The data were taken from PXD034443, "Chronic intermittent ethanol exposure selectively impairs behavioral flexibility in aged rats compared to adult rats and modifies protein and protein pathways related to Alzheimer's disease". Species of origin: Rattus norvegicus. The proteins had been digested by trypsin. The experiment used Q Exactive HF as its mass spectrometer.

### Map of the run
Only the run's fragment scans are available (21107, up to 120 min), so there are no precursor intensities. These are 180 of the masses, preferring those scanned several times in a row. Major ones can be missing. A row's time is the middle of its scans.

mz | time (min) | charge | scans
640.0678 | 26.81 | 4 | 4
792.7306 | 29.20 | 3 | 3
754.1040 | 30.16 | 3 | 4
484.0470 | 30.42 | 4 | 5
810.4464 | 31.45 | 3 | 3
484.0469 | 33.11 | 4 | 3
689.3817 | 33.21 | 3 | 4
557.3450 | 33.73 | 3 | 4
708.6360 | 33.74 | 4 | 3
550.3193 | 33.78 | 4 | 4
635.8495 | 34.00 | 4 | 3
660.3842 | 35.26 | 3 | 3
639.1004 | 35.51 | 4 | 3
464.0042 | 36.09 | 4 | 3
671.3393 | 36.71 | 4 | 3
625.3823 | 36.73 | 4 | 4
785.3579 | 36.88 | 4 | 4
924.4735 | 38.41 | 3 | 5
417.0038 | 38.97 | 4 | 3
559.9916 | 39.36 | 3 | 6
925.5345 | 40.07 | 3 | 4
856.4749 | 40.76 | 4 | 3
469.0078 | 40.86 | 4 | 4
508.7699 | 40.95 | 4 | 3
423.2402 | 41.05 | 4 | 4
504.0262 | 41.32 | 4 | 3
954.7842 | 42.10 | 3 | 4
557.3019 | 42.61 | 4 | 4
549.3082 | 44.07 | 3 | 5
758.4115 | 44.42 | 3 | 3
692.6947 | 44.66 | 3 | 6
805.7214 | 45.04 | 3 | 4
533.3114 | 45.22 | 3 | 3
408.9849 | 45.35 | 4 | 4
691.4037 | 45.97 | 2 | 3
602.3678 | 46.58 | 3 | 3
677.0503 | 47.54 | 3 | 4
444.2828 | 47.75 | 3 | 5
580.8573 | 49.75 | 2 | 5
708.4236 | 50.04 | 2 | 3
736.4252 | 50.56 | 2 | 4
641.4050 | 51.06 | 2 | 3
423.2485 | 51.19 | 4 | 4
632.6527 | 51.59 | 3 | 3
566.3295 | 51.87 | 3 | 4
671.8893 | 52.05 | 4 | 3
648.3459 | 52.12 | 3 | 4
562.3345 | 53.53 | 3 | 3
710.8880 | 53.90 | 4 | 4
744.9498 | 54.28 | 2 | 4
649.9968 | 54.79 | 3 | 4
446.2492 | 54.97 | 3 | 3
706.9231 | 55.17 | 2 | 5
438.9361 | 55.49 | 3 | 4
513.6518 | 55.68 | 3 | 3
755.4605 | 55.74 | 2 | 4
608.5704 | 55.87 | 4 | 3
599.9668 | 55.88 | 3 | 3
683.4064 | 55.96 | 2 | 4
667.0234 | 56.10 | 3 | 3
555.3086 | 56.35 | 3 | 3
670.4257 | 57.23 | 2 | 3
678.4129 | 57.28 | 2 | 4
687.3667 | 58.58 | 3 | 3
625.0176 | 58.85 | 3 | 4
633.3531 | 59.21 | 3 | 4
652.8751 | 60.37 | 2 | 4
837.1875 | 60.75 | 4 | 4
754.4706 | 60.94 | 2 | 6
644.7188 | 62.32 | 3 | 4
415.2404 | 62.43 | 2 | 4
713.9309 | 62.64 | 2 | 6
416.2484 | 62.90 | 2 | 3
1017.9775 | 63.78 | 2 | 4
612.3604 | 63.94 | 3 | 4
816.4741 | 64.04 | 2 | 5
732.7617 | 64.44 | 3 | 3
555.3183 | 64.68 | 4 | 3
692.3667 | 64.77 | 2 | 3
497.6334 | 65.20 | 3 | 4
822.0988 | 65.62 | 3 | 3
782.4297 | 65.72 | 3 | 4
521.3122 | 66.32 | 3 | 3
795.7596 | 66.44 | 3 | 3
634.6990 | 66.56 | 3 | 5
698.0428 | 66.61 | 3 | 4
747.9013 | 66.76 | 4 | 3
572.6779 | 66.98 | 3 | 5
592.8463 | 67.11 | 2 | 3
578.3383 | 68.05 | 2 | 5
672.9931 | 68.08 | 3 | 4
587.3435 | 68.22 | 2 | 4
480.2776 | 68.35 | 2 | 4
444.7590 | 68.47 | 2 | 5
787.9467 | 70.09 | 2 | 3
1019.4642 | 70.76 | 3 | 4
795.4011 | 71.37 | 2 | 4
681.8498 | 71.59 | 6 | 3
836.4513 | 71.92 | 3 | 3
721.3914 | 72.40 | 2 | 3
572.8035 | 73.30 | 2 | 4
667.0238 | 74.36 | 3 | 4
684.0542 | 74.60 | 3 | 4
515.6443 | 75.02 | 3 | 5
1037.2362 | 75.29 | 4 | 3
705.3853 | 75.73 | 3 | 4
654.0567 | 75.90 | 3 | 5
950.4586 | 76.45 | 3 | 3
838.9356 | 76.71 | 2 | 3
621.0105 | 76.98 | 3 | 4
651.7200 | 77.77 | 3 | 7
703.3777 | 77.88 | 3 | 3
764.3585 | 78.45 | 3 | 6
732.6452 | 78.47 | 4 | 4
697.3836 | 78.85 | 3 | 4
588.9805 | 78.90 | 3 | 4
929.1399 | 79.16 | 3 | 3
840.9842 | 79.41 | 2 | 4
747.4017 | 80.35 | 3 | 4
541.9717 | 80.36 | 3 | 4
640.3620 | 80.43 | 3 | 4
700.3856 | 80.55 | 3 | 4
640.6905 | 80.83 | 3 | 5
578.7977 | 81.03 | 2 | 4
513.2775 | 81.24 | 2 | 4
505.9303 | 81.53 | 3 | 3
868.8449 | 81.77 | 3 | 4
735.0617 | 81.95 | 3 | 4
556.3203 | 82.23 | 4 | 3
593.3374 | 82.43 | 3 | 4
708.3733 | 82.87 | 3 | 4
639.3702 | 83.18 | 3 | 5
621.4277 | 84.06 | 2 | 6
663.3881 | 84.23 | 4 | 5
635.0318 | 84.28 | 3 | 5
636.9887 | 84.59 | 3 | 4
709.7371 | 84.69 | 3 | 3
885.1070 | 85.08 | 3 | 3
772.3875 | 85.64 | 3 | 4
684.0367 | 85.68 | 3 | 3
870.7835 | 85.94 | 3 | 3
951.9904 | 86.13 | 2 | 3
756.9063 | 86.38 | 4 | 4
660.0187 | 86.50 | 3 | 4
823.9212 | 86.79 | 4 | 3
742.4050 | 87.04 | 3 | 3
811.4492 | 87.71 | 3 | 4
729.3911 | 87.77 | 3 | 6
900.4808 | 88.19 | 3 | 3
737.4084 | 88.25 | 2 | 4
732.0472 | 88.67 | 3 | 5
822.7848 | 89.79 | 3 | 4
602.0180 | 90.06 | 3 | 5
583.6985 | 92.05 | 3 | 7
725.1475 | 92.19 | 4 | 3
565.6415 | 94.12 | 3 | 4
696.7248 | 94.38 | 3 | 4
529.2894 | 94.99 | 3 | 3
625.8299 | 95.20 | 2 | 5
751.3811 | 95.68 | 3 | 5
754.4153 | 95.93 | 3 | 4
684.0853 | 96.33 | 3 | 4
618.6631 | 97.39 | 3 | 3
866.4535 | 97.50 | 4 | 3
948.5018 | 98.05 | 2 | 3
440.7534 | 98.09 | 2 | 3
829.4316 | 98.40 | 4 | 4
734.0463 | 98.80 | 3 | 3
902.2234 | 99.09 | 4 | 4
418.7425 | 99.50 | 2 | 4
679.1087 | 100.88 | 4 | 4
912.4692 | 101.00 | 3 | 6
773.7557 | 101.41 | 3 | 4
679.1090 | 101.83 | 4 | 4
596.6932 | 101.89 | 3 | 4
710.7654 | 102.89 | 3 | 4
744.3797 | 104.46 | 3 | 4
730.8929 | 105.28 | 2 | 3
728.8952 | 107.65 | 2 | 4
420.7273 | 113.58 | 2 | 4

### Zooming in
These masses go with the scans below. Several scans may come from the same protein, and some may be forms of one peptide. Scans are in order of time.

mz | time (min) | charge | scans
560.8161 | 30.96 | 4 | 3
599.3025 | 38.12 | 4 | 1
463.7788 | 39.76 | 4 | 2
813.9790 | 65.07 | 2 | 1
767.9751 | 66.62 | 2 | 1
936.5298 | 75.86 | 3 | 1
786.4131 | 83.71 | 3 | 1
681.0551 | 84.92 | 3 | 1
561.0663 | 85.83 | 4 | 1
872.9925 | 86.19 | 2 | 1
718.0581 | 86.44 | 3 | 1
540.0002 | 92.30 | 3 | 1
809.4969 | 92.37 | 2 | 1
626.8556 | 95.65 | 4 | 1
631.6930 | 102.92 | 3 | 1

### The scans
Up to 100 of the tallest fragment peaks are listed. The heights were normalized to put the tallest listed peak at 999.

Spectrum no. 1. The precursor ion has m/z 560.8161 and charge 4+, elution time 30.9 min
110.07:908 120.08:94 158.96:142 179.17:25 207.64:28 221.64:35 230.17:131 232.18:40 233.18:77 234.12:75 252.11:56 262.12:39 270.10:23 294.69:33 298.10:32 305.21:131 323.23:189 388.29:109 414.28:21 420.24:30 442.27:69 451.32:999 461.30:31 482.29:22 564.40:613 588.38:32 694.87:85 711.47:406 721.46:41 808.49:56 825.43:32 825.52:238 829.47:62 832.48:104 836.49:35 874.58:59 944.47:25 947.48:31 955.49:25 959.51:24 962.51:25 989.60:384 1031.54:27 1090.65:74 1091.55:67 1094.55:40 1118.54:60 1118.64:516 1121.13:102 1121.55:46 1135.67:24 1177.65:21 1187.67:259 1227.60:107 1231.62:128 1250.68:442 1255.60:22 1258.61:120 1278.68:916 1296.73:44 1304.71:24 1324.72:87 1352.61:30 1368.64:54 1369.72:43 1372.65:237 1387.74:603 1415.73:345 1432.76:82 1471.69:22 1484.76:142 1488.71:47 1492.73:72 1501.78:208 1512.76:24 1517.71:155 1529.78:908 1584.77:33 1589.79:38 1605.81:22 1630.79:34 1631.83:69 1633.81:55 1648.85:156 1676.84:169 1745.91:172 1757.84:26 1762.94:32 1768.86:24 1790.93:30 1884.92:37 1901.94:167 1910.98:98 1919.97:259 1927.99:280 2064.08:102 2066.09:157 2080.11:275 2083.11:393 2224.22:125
Peptide call: (tmtpro)-HK(tmtpro)DEC(cam)HNFIK(tmtpro)
Posterior probability: 99%
Lower-ranked matches: none
Interpreted peaks: 110.07 -> immonium H; 120.08 -> immonium F; 221.64 -> b1++; 234.12 -> int NF-CO; 252.11 -> int HN; 262.12 -> int NF; 270.10 -> int C(cam)H-CO; 298.10 -> int C(cam)H; 305.21 -> whole tag; 414.28 -> a1; 442.27 -> b1; 451.32 -> y1; 564.40 -> y2; 711.47 -> y3; 808.49 -> y4-NH3; 825.52 -> y4; 874.58 -> b2; 989.60 -> b3; 1090.65 -> a4; 1118.64 -> b4; 1250.68 -> a5; 1278.68 -> b5; 1387.74 -> a6; 1415.73 -> b6; 1501.78 -> a7; 1512.76 -> b7-NH3; 1529.78 -> b7; 1648.85 -> a8; 1676.84 -> b8

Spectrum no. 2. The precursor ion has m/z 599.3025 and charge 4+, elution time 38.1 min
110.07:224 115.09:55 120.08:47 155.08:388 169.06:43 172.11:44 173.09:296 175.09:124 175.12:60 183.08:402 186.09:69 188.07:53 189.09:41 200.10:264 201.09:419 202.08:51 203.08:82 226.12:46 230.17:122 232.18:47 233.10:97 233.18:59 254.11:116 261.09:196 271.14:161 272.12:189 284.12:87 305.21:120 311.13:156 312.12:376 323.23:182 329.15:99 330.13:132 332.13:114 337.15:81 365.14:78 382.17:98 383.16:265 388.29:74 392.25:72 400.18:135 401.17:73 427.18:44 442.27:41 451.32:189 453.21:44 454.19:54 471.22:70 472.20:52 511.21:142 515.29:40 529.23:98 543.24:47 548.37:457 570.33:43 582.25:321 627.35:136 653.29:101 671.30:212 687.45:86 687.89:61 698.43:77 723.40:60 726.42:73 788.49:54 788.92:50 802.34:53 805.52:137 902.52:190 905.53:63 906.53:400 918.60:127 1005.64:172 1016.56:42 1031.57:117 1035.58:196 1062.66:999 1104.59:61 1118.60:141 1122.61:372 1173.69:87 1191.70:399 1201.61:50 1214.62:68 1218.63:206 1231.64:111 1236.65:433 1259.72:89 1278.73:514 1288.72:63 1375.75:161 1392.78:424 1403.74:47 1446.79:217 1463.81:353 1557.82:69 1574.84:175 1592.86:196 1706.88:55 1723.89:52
Peptide call: EAEAQAAMEANSEGSLTRPK(tmtpro)
Posterior probability: 99%
Lower-ranked matches: none
Interpreted peaks: 172.11 -> int AQ-CO; 173.09 -> a2; 175.09 -> int AM-CO; 183.08 -> b2-H2O; 186.09 -> int AN; 200.10 -> int AQ; 201.09 -> b2; 202.08 -> int NS; 203.08 -> int AM; 233.10 -> int ME-CO; 254.11 -> int AEA-H2O; 261.09 -> int ME; 271.14 -> int AQA; 272.12 -> int AEA; 305.21 -> whole tag; 311.13 -> int EAQ-H2O; 312.12 -> b3-H2O; 329.15 -> int EAQ; 330.13 -> b3; 332.13 -> int AME; 383.16 -> b4-H2O; 400.18 -> int AEAQ; 401.17 -> b4; 451.32 -> y1; 511.21 -> b5-H2O; 529.23 -> b5; 548.37 -> y2; 582.25 -> b6-H2O; 653.29 -> b7-H2O; 671.30 -> b7; 687.45 -> y3-NH3; 687.89 -> y10-H2O++; 723.40 -> y11-H2O++; 788.49 -> y4-NH3; 802.34 -> b8; 805.52 -> y4; 918.60 -> y5; 1005.64 -> y6; 1062.66 -> y7; 1173.69 -> y8-H2O; 1191.70 -> y8; 1278.73 -> y9; 1375.75 -> y10-NH3; 1392.78 -> y10; 1446.79 -> y11-NH3; 1463.81 -> y11; 1574.84 -> y12-H2O; 1592.86 -> y12; 1706.88 -> y13-NH3; 1723.89 -> y13

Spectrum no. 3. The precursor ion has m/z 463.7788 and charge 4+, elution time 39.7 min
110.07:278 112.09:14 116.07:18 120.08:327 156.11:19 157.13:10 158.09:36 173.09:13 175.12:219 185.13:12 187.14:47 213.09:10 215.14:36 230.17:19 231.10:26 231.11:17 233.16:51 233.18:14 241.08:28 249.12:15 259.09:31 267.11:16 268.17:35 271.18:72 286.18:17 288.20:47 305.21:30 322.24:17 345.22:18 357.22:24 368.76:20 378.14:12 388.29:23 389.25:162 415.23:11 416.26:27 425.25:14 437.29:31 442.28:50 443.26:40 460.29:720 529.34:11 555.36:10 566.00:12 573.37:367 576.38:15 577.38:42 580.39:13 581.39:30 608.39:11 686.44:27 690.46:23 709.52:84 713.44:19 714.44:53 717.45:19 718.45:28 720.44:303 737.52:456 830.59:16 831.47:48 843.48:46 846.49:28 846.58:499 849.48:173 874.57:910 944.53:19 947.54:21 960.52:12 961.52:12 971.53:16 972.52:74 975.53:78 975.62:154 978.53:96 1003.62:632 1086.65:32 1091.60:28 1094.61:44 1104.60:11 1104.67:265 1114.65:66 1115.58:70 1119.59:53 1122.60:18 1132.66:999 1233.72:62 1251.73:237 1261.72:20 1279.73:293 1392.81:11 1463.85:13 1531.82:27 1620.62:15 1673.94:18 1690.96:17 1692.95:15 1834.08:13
Peptide call: (tmtpro)-K(tmtpro)HEEFIATIR
Posterior probability: 99%
Lower-ranked matches: none
Interpreted peaks: 110.07 -> immonium H; 112.09 -> immonium R-NH3; 120.08 -> immonium F; 157.13 -> int IA-CO; 158.09 -> y1-NH3; 173.09 -> int AT; 175.12 -> y1; 185.13 -> int IA; 187.14 -> int TI-CO; 215.14 -> int TI; 231.10 -> int EE-CO; 241.08 -> int EE-H2O; 259.09 -> int EE; 267.11 -> int HE; 268.17 -> int IAT-H2O; 271.18 -> y2-NH3; 286.18 -> int IAT; 288.20 -> y2; 305.21 -> whole tag; 389.25 -> y3; 442.28 -> y4-H2O; 443.26 -> y4-NH3; 460.29 -> y4; 555.36 -> y5-H2O; 573.37 -> y5; 709.52 -> a1; 720.44 -> y6; 737.52 -> b1; 831.47 -> y7-H2O; 846.58 -> a2; 849.48 -> y7; 874.57 -> b2; 960.52 -> y8-H2O; 961.52 -> y8-H2O isotope; 975.62 -> a3; 978.53 -> y8; 1003.62 -> b3; 1104.67 -> a4; 1114.65 -> b4-H2O; 1115.58 -> y9; 1132.66 -> b4; 1251.73 -> a5; 1261.72 -> b5-H2O; 1279.73 -> b5; 1392.81 -> b6; 1463.85 -> b7

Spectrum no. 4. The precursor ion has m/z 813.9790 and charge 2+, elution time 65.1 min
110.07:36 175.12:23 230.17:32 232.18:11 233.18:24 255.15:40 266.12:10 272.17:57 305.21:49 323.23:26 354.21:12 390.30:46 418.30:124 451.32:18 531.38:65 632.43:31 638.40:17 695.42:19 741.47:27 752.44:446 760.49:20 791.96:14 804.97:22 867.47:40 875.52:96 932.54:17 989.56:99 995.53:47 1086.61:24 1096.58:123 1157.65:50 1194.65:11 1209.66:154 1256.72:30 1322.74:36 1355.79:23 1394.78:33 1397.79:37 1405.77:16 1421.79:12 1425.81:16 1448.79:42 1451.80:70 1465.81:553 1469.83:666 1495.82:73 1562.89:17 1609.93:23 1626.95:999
Peptide call: (tmtpro)-LLTQDGGPAVVPR
Posterior probability: 99%
Lower-ranked matches: none
Interpreted peaks: 175.12 -> y1; 255.15 -> y2-NH3; 272.17 -> y2; 305.21 -> whole tag; 354.21 -> y3-NH3; 390.30 -> a1; 418.30 -> b1; 531.38 -> b2; 632.43 -> b3; 638.40 -> y6; 695.42 -> y7; 752.44 -> y8; 760.49 -> b4; 804.97 -> precursor-H2O++; 867.47 -> y9; 875.52 -> b5; 932.54 -> b6; 989.56 -> b7; 995.53 -> y10; 1086.61 -> b8; 1096.58 -> y11; 1157.65 -> b9; 1209.66 -> y12; 1256.72 -> b10; 1355.79 -> b11; 1626.95 -> precursor

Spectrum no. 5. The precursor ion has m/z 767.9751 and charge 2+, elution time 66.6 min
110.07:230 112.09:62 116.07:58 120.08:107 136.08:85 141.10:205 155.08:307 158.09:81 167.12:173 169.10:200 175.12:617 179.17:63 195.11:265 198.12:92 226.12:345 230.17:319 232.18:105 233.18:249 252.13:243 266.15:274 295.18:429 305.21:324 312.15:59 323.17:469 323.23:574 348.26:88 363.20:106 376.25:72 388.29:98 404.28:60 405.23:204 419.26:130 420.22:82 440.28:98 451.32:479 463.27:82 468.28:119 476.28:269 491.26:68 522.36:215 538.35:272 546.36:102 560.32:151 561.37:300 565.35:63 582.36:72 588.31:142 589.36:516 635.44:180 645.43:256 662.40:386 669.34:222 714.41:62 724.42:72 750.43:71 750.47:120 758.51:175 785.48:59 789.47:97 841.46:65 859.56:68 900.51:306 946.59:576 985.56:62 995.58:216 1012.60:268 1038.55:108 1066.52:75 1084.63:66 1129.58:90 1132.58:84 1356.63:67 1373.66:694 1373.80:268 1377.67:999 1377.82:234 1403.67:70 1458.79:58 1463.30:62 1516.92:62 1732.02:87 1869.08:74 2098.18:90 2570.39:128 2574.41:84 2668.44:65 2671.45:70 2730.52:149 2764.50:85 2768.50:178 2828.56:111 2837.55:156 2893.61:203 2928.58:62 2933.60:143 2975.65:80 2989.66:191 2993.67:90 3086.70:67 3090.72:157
Peptide call: (tmtpro)-NGLPVDIAK(tmtpro)
Posterior probability: 99%
Lower-ranked matches: none
Interpreted peaks: 305.21 -> whole tag; 419.26 -> b1; 451.32 -> y1; 476.28 -> b2; 522.36 -> y2; 561.37 -> a3; 589.36 -> b3; 635.44 -> y3; 750.47 -> y4; 785.48 -> b5; 900.51 -> b6; 946.59 -> y6; 995.58 -> b7-H2O; 1084.63 -> b8

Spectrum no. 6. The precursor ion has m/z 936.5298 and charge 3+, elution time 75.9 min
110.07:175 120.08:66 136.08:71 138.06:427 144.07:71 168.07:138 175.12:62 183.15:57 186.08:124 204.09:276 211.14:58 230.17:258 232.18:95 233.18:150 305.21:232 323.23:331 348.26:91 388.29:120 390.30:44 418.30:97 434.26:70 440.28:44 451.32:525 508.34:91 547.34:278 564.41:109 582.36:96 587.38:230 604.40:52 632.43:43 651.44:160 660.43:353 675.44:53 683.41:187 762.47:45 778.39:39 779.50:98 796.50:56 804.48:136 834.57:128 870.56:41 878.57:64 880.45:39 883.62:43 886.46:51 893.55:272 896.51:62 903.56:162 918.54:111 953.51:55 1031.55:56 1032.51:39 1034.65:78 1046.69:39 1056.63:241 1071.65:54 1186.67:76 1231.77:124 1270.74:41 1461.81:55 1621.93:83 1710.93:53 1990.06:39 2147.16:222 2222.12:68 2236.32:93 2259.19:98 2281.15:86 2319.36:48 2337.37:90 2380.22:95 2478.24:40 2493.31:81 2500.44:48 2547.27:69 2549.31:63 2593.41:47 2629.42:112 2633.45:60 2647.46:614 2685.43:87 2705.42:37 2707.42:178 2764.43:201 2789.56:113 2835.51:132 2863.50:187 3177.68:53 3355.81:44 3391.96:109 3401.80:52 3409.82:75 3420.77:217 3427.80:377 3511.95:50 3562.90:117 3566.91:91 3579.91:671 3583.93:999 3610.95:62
Peptide call: (tmtpro)-LEIPINSDFQDNAYK(tmtpro)K(tmtpro)
Posterior probability: 90%
Lower-ranked matches: none
Interpreted peaks: 120.08 -> immonium F; 136.08 -> immonium Y; 305.21 -> whole tag; 390.30 -> a1; 418.30 -> b1; 451.32 -> y1; 547.34 -> b2; 632.43 -> a3; 660.43 -> b3; 870.56 -> b5; 883.62 -> y2; 1046.69 -> y3; 1071.65 -> b7; 1186.67 -> b8; 1231.77 -> y5; 1621.93 -> y8

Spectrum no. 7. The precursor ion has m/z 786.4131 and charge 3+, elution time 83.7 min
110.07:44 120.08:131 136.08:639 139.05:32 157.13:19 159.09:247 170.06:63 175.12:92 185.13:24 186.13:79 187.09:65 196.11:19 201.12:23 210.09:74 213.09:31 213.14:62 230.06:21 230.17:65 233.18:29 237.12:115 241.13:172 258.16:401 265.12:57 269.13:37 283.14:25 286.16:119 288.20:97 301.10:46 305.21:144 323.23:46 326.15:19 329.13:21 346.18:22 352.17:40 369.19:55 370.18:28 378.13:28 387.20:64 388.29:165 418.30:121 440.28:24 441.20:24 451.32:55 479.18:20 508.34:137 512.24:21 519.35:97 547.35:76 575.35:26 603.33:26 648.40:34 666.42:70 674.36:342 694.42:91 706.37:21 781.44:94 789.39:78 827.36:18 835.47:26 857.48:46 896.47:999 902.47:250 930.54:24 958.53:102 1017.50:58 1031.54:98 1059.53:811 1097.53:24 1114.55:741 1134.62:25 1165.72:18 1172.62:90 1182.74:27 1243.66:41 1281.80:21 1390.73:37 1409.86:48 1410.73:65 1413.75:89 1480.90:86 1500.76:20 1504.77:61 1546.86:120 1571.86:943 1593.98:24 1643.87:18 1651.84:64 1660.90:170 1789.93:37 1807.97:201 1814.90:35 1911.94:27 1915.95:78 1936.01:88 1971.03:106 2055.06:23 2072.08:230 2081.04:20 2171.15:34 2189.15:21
Peptide call: WVTYFNK(tmtpro)PDIDAWELR
Posterior probability: 99%
Lower-ranked matches: none
Interpreted peaks: 120.08 -> immonium F; 136.08 -> immonium Y; 159.09 -> immonium W; 175.12 -> y1; 258.16 -> a2; 286.16 -> b2; 288.20 -> y2; 305.21 -> whole tag; 369.19 -> b3-H2O; 387.20 -> b3; 441.20 -> int PDID; 512.24 -> int PDIDA; 603.33 -> y4; 674.36 -> y5; 694.42 -> int FNK(tmtpro); 789.39 -> y6; 857.48 -> int YFNK(tmtpro); 902.47 -> y7; 1017.50 -> y8; 1097.53 -> y9-NH3; 1114.55 -> y9; 1546.86 -> y10; 1643.87 -> y11-NH3; 1660.90 -> y11; 1807.97 -> y12; 1971.03 -> y13; 2055.06 -> y14-NH3; 2072.08 -> y14; 2171.15 -> y15

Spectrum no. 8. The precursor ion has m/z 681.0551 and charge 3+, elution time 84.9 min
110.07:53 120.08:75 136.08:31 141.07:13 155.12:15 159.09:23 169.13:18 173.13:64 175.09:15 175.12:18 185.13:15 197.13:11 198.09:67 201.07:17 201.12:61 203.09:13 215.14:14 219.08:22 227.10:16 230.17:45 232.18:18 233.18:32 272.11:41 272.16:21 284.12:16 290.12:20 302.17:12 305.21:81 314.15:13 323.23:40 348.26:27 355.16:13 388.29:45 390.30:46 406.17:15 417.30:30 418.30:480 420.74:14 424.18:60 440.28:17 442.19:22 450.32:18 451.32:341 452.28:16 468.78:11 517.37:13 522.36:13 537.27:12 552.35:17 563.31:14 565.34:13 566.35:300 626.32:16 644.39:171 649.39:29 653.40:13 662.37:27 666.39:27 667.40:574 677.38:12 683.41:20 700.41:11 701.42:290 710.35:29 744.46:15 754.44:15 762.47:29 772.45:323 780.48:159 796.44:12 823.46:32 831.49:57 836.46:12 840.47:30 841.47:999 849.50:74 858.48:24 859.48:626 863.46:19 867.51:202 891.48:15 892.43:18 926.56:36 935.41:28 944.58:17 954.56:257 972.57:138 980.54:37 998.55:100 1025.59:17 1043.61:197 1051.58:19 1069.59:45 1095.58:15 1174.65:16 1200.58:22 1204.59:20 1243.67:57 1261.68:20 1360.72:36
Peptide call: (tmtpro)-IPEGASLAMSLTDK(tmtpro)
Posterior probability: 99%
Lower-ranked matches: none
Interpreted peaks: 173.13 -> int SL-CO; 175.09 -> int AM-CO; 185.13 -> int LA; 197.13 -> int LT-H2O; 201.07 -> int MS-H2O; 201.12 -> int SL; 203.09 -> int AM; 215.14 -> int LT; 219.08 -> int MS; 227.10 -> int PE; 272.11 -> int AMS-H2O; 272.16 -> int ASL; 284.12 -> int PEG; 290.12 -> int AMS; 302.17 -> int SLT; 305.21 -> whole tag; 355.16 -> int PEGA; 390.30 -> a1; 418.30 -> b1; 442.19 -> int PEGAS; 451.32 -> y1; 566.35 -> y2; 644.39 -> b3; 649.39 -> y3-H2O; 667.40 -> y3; 683.41 -> b4-H2O; 701.42 -> b4; 744.46 -> a5; 754.44 -> b5-H2O; 762.47 -> y4-H2O; 772.45 -> b5; 780.48 -> y4; 831.49 -> a6; 841.47 -> b6-H2O; 849.50 -> y5-H2O; 859.48 -> b6; 867.51 -> y5; 944.58 -> a7; 954.56 -> b7-H2O; 972.57 -> b7; 980.54 -> y6-H2O; 998.55 -> y6; 1025.59 -> b8-H2O; 1043.61 -> b8; 1051.58 -> y7-H2O; 1069.59 -> y7; 1174.65 -> b9; 1243.67 -> b10-H2O; 1261.68 -> b10

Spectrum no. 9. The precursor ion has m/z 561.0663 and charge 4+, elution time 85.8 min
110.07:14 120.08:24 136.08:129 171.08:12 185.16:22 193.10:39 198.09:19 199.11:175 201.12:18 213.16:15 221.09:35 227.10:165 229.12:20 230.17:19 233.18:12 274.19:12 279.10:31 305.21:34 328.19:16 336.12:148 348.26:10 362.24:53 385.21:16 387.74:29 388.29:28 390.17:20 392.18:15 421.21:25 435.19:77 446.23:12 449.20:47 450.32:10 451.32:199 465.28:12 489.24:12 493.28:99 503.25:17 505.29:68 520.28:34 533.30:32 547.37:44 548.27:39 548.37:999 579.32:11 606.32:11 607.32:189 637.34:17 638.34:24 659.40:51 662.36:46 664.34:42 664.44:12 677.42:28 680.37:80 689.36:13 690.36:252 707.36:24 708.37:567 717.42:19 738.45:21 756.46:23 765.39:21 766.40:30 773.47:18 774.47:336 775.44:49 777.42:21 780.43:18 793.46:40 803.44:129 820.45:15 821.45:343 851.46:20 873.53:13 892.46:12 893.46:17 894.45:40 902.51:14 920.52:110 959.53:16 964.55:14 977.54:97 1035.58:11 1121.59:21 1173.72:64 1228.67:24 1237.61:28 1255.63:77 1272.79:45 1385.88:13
Peptide call: (tmtpro)-GMNTLVGYDLVPEPK(tmtpro)
Posterior probability: 99%
Lower-ranked matches: none
Interpreted peaks: 136.08 -> immonium Y; 185.16 -> int LV-CO; 193.10 -> int GY-CO; 199.11 -> int PE-CO; 201.12 -> int DL-CO; 213.16 -> int LV; 221.09 -> int GY; 227.10 -> int PE; 229.12 -> int DL; 279.10 -> int YD; 305.21 -> whole tag; 328.19 -> int DLV; 336.12 -> int GYD; 362.24 -> b1; 387.74 -> y4++; 392.18 -> int YDL; 435.19 -> int VGYD; 449.20 -> int GYDL; 451.32 -> y1; 465.28 -> a2; 493.28 -> b2; 548.37 -> y2; 579.32 -> a3; 607.32 -> b3; 659.40 -> y3-H2O; 677.42 -> y3; 680.37 -> a4; 690.36 -> b4-H2O; 708.37 -> b4; 756.46 -> y4-H2O; 774.47 -> y4; 793.46 -> a5; 803.44 -> b5-H2O; 821.45 -> b5; 873.53 -> y5; 902.51 -> b6-H2O; 920.52 -> b6; 959.53 -> b7-H2O; 977.54 -> b7; 1237.61 -> b9-H2O; 1255.63 -> b9

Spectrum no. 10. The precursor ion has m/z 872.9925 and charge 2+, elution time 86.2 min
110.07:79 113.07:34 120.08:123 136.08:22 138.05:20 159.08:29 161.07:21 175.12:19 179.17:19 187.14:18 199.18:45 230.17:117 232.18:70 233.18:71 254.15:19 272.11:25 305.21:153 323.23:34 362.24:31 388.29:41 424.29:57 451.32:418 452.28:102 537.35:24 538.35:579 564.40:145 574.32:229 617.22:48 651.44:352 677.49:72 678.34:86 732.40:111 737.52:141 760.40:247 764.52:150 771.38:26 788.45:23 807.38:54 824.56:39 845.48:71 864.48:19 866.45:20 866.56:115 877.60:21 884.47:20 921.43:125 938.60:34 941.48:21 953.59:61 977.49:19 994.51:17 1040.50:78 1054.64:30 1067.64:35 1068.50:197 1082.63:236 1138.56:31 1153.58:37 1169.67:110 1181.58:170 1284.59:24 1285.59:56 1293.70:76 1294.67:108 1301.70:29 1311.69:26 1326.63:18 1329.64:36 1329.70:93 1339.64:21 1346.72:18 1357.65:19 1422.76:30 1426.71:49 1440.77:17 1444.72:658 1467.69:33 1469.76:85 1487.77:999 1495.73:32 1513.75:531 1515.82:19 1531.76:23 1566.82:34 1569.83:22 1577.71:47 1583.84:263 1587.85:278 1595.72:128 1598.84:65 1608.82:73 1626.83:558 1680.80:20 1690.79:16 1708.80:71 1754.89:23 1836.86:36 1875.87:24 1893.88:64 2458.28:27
Peptide call: (tmtpro)-FED(-h2o)ENFILK(tmtpro)
Posterior probability: 55%
Lower-ranked matches: (tmtpro)-FE(-h2o)DENFILK(tmtpro) (35%)
Interpreted peaks (best match): 120.08 -> immonium F; 305.21 -> whole tag; 424.29 -> a1; 451.32 -> y1; 452.28 -> b1; 564.40 -> y2; 574.32 -> y7-NH3++; 677.49 -> y3; 678.34 -> b3; 807.38 -> b4; 824.56 -> y4; 864.48 -> precursor-NH3++; 921.43 -> b5; 938.60 -> y5; 1040.50 -> a6; 1067.64 -> y6; 1068.50 -> b6; 1153.58 -> a7; 1181.58 -> b7; 1293.70 -> y8; 1294.67 -> b8

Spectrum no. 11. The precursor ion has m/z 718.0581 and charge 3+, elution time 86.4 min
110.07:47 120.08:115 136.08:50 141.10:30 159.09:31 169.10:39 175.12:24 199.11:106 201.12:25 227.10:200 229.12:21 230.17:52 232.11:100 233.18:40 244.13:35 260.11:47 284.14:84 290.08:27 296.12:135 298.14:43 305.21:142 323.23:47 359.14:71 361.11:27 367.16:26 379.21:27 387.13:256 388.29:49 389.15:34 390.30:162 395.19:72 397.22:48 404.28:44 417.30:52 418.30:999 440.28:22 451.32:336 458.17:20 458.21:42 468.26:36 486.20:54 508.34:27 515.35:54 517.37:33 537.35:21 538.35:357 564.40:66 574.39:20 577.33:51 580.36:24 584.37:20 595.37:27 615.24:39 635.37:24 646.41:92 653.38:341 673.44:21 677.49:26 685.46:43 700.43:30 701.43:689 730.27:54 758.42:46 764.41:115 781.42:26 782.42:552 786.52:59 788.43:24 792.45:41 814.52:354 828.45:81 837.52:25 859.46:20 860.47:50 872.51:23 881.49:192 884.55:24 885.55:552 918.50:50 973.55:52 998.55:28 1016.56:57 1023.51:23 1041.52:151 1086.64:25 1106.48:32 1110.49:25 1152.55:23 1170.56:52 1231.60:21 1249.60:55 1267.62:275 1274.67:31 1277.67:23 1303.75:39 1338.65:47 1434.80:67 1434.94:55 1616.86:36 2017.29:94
Peptide call: (tmtpro)-IPWIAPEC(cam)VEDSK(tmtpro)
Posterior probability: 99%
Lower-ranked matches: none
Interpreted peaks: 141.10 -> int AP-CO; 159.09 -> immonium W; 169.10 -> int AP; 199.11 -> int PE-CO; 201.12 -> int VE-CO; 227.10 -> int PE; 229.12 -> int VE; 232.11 -> int C(cam)V-CO; 260.11 -> int C(cam)V; 284.14 -> int PW; 290.08 -> int EC(cam); 298.14 -> int APE; 305.21 -> whole tag; 387.13 -> int PEC(cam); 389.15 -> int EC(cam)V; 390.30 -> a1; 397.22 -> int PWI; 418.30 -> b1; 451.32 -> y1; 458.17 -> int APEC(cam); 468.26 -> int PWIA; 486.20 -> int PEC(cam)V; 515.35 -> b2; 538.35 -> y2; 615.24 -> int PEC(cam)VE; 635.37 -> y3-H2O; 653.38 -> y3; 673.44 -> a3; 701.43 -> b3; 730.27 -> int PEC(cam)VED; 764.41 -> y4-H2O; 782.42 -> y4; 786.52 -> a4; 814.52 -> b4; 881.49 -> y5; 885.55 -> b5; 1023.51 -> y6-H2O; 1041.52 -> y6; 1152.55 -> y7-H2O; 1170.56 -> y7; 1249.60 -> y8-H2O; 1267.62 -> y8; 1338.65 -> y9

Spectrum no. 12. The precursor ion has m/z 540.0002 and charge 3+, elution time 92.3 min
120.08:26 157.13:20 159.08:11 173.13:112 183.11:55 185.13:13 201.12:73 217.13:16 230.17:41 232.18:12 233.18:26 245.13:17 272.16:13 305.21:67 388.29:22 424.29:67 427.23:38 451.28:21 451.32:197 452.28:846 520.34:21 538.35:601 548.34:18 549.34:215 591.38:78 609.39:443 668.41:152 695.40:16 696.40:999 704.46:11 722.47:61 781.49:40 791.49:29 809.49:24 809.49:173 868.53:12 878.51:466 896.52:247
Peptide call: (tmtpro)-FPFISLASK(tmtpro)
Posterior probability: 99%
Lower-ranked matches: none
Interpreted peaks: 120.08 -> immonium F; 157.13 -> int LA-CO; 159.08 -> int AS; 173.13 -> int IS-CO; 183.11 -> int IS-H2O; 185.13 -> int LA; 201.12 -> int IS; 217.13 -> int PF-CO; 245.13 -> int PF; 272.16 -> int SLA; 305.21 -> whole tag; 424.29 -> a1; 451.32 -> y1; 452.28 -> b1; 520.34 -> y2-H2O; 538.35 -> y2; 549.34 -> b2; 591.38 -> y3-H2O; 609.39 -> y3; 668.41 -> a3; 696.40 -> b3; 704.46 -> y4-H2O; 722.47 -> y4; 781.49 -> a4; 791.49 -> y5-H2O; 809.49 -> b4; 809.49 -> precursor++; 868.53 -> a5; 878.51 -> b5-H2O; 896.52 -> b5

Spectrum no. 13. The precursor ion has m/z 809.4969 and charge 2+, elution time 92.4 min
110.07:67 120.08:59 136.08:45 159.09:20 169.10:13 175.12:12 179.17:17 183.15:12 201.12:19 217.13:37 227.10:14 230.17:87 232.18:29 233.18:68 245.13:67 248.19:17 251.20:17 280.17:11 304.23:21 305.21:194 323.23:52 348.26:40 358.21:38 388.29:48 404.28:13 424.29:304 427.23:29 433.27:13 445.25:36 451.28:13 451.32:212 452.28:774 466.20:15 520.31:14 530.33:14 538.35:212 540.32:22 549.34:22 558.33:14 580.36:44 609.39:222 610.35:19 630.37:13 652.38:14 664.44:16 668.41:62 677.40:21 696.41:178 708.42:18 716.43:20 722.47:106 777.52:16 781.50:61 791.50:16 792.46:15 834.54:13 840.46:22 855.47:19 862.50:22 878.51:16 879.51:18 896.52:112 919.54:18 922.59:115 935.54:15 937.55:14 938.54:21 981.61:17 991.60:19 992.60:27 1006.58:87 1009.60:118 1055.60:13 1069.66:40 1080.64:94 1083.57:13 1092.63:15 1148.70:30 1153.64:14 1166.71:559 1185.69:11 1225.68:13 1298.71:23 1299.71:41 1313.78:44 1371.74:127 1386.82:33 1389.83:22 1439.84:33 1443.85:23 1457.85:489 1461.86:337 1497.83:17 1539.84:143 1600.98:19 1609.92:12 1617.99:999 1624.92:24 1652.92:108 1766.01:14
The same neutral mass as scan 12, in a different charge state and at about the same time. Recurring here: scan 12's b1, b2, b3, b5, y1, y2, y3 and y4.
Peptide call: (tmtpro)-FPFISLASK(tmtpro)
Posterior probability: 99%
Lower-ranked matches: none
Interpreted peaks: 120.08 -> immonium F; 201.12 -> int IS; 217.13 -> int PF-CO; 245.13 -> int PF; 305.21 -> whole tag; 358.21 -> int PFI; 424.29 -> a1; 445.25 -> int PFIS; 451.32 -> y1; 452.28 -> b1; 538.35 -> y2; 549.34 -> b2; 558.33 -> int PFISL; 609.39 -> y3; 668.41 -> a3; 696.41 -> b3; 722.47 -> y4; 791.50 -> y5-H2O; 878.51 -> b5-H2O; 896.52 -> b5; 922.59 -> y6; 981.61 -> a6; 991.60 -> b6-H2O; 1009.60 -> b6; 1069.66 -> y7; 1080.64 -> b7; 1148.70 -> y8-H2O; 1166.71 -> y8; 1617.99 -> precursor

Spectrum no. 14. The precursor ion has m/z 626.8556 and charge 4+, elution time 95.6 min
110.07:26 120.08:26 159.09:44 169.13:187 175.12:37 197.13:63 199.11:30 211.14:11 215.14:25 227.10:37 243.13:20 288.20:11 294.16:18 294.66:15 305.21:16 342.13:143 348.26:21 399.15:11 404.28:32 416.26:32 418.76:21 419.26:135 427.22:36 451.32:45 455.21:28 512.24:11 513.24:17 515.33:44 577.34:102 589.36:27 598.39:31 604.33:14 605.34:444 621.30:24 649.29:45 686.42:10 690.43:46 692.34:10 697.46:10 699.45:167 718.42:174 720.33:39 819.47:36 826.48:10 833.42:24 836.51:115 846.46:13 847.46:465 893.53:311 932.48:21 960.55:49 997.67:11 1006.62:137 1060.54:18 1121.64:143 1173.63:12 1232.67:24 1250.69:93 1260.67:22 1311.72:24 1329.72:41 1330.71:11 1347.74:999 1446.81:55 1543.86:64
Peptide call: (tmtpro)-NWIEIPVPEDIGHALVQIR isolated at M+1
Posterior probability: 99%
Lower-ranked matches: none
Interpreted peaks: 110.07 -> immonium H; 159.09 -> immonium W; 169.13 -> int PV-CO; 175.12 -> y1; 197.13 -> int PV; 199.11 -> int PE-CO; 211.14 -> int IP; 215.14 -> int IE-CO; 227.10 -> int PE; 243.13 -> int IE; 288.20 -> y2; 305.21 -> whole tag; 342.13 -> int PED; 416.26 -> y3; 418.76 -> y7++; 419.26 -> b1; 455.21 -> int PEDI; 512.24 -> int PEDIG; 513.24 -> int PEDIG isotope; 515.33 -> y4; 577.34 -> a2; 605.34 -> b2; 649.29 -> int PEDIGH; 690.43 -> a3; 699.45 -> y6; 718.42 -> b3; 819.47 -> a4; 836.51 -> y7; 847.46 -> b4; 893.53 -> y8; 960.55 -> b5; 1006.62 -> y9; 1121.64 -> y10; 1232.67 -> y11-H2O; 1250.69 -> y11; 1329.72 -> y12-H2O; 1330.71 -> y12-NH3; 1347.74 -> y12; 1446.81 -> y13; 1543.86 -> y14

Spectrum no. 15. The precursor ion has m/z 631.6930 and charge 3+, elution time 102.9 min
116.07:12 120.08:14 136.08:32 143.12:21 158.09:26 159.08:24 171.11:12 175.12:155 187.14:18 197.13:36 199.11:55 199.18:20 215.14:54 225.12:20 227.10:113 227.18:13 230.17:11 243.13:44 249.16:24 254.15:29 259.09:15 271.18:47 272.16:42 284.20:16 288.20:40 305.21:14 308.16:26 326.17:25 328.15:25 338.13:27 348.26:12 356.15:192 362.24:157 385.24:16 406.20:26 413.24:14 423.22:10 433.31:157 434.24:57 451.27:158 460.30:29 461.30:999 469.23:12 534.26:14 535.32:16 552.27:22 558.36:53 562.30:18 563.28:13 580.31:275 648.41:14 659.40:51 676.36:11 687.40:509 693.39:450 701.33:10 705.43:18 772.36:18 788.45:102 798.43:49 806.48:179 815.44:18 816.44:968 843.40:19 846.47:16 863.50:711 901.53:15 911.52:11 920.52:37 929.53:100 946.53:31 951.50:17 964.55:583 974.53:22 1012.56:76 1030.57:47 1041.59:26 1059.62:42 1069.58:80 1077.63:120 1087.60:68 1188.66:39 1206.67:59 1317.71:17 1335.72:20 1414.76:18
Peptide call: (tmtpro)-GVPEELTGLLEYLR
Posterior probability: 99%
Lower-ranked matches: none
Interpreted peaks: 136.08 -> immonium Y; 143.12 -> int GL-CO; 158.09 -> y1-NH3; 159.08 -> int TG; 171.11 -> int GL; 175.12 -> y1; 187.14 -> int LT-CO; 197.13 -> int VP; 199.11 -> int PE-CO; 199.18 -> int LL-CO; 215.14 -> int LT; 225.12 -> int EL-H2O; 227.10 -> int PE; 227.18 -> int LL; 243.13 -> int EL; 254.15 -> int LTG-H2O; 259.09 -> int EE; 271.18 -> y2-NH3; 272.16 -> int LTG; 284.20 -> int GLL; 288.20 -> y2; 305.21 -> whole tag; 308.16 -> int VPE-H2O; 326.17 -> int VPE; 338.13 -> int PEE-H2O; 356.15 -> int PEE; 362.24 -> b1; 385.24 -> int LTGL; 406.20 -> int LEY; 413.24 -> int GLLE; 433.31 -> a2; 434.24 -> y3-NH3; 451.27 -> y3; 461.30 -> b2; 469.23 -> int PEEL; 558.36 -> b3; 562.30 -> y4-H2O; 563.28 -> y4-NH3; 580.31 -> y4; 659.40 -> a4; 676.36 -> y5-NH3; 687.40 -> b4; 693.39 -> y5; 788.45 -> a5; 798.43 -> b5-H2O; 806.48 -> y6; 816.44 -> b5; 846.47 -> y7-NH3; 863.50 -> y7; 901.53 -> a6; 911.52 -> b6-H2O; 929.53 -> b6; 946.53 -> y8-H2O; 964.55 -> y8; 1012.56 -> b7-H2O; 1030.57 -> b7; 1059.62 -> y9-H2O; 1069.58 -> b8-H2O; 1077.63 -> y9; 1087.60 -> b8; 1188.66 -> y10-H2O; 1206.67 -> y10; 1317.71 -> y11-H2O; 1335.72 -> y11; 1414.76 -> y12-H2O

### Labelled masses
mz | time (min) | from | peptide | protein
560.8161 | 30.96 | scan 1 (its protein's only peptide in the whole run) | (tmtpro)-HK(tmtpro)DEC(cam)HNFIK(tmtpro) | Sema6d (rests on one peptide)
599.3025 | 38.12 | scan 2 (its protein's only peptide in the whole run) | EAEAQAAMEANSEGSLTRPK(tmtpro) | Cplx1 (rests on one peptide)
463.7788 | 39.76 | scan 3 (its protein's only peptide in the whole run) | (tmtpro)-K(tmtpro)HEEFIATIR | Zc2hc1a (rests on one peptide)
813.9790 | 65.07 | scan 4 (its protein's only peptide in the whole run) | (tmtpro)-LLTQDGGPAVVPR | Iba57 (rests on one peptide)
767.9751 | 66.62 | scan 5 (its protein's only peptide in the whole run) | (tmtpro)-NGLPVDIAK(tmtpro) | Cc2d1a (rests on one peptide)
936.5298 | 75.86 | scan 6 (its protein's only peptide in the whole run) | (tmtpro)-LEIPINSDFQDNAYK(tmtpro)K(tmtpro) | Csf1r (rests on one peptide)
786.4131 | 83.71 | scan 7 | WVTYFNK(tmtpro)PDIDAWELR | Cox5a
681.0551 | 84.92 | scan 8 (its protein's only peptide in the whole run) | (tmtpro)-IPEGASLAMSLTDK(tmtpro) | Plxnd1 (rests on one peptide)
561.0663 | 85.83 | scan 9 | (tmtpro)-GMNTLVGYDLVPEPK(tmtpro) | Cox5a
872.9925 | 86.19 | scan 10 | (tmtpro)-FED(-h2o)ENFILK(tmtpro) (site uncertain) | Ppia
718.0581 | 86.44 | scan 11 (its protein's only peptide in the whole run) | (tmtpro)-IPWIAPEC(cam)VEDSK(tmtpro) | Jak1 (rests on one peptide)
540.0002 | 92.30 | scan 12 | (tmtpro)-FPFISLASK(tmtpro) | Sipa1l1
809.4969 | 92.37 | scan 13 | (tmtpro)-FPFISLASK(tmtpro) | Sipa1l1
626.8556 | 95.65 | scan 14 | (tmtpro)-NWIEIPVPEDIGHALVQIR isolated at M+1 | Cntn2
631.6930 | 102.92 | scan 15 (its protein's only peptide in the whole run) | (tmtpro)-GVPEELTGLLEYLR | Trpv2 (rests on one peptide)

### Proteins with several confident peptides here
- Scans 7 and 9: 2 peptides of Cytochrome c oxidase subunit 5A, mitochondrial (Cox5a, P11240). These scans cover residues 52-67 and 69-83 of its 146 residues.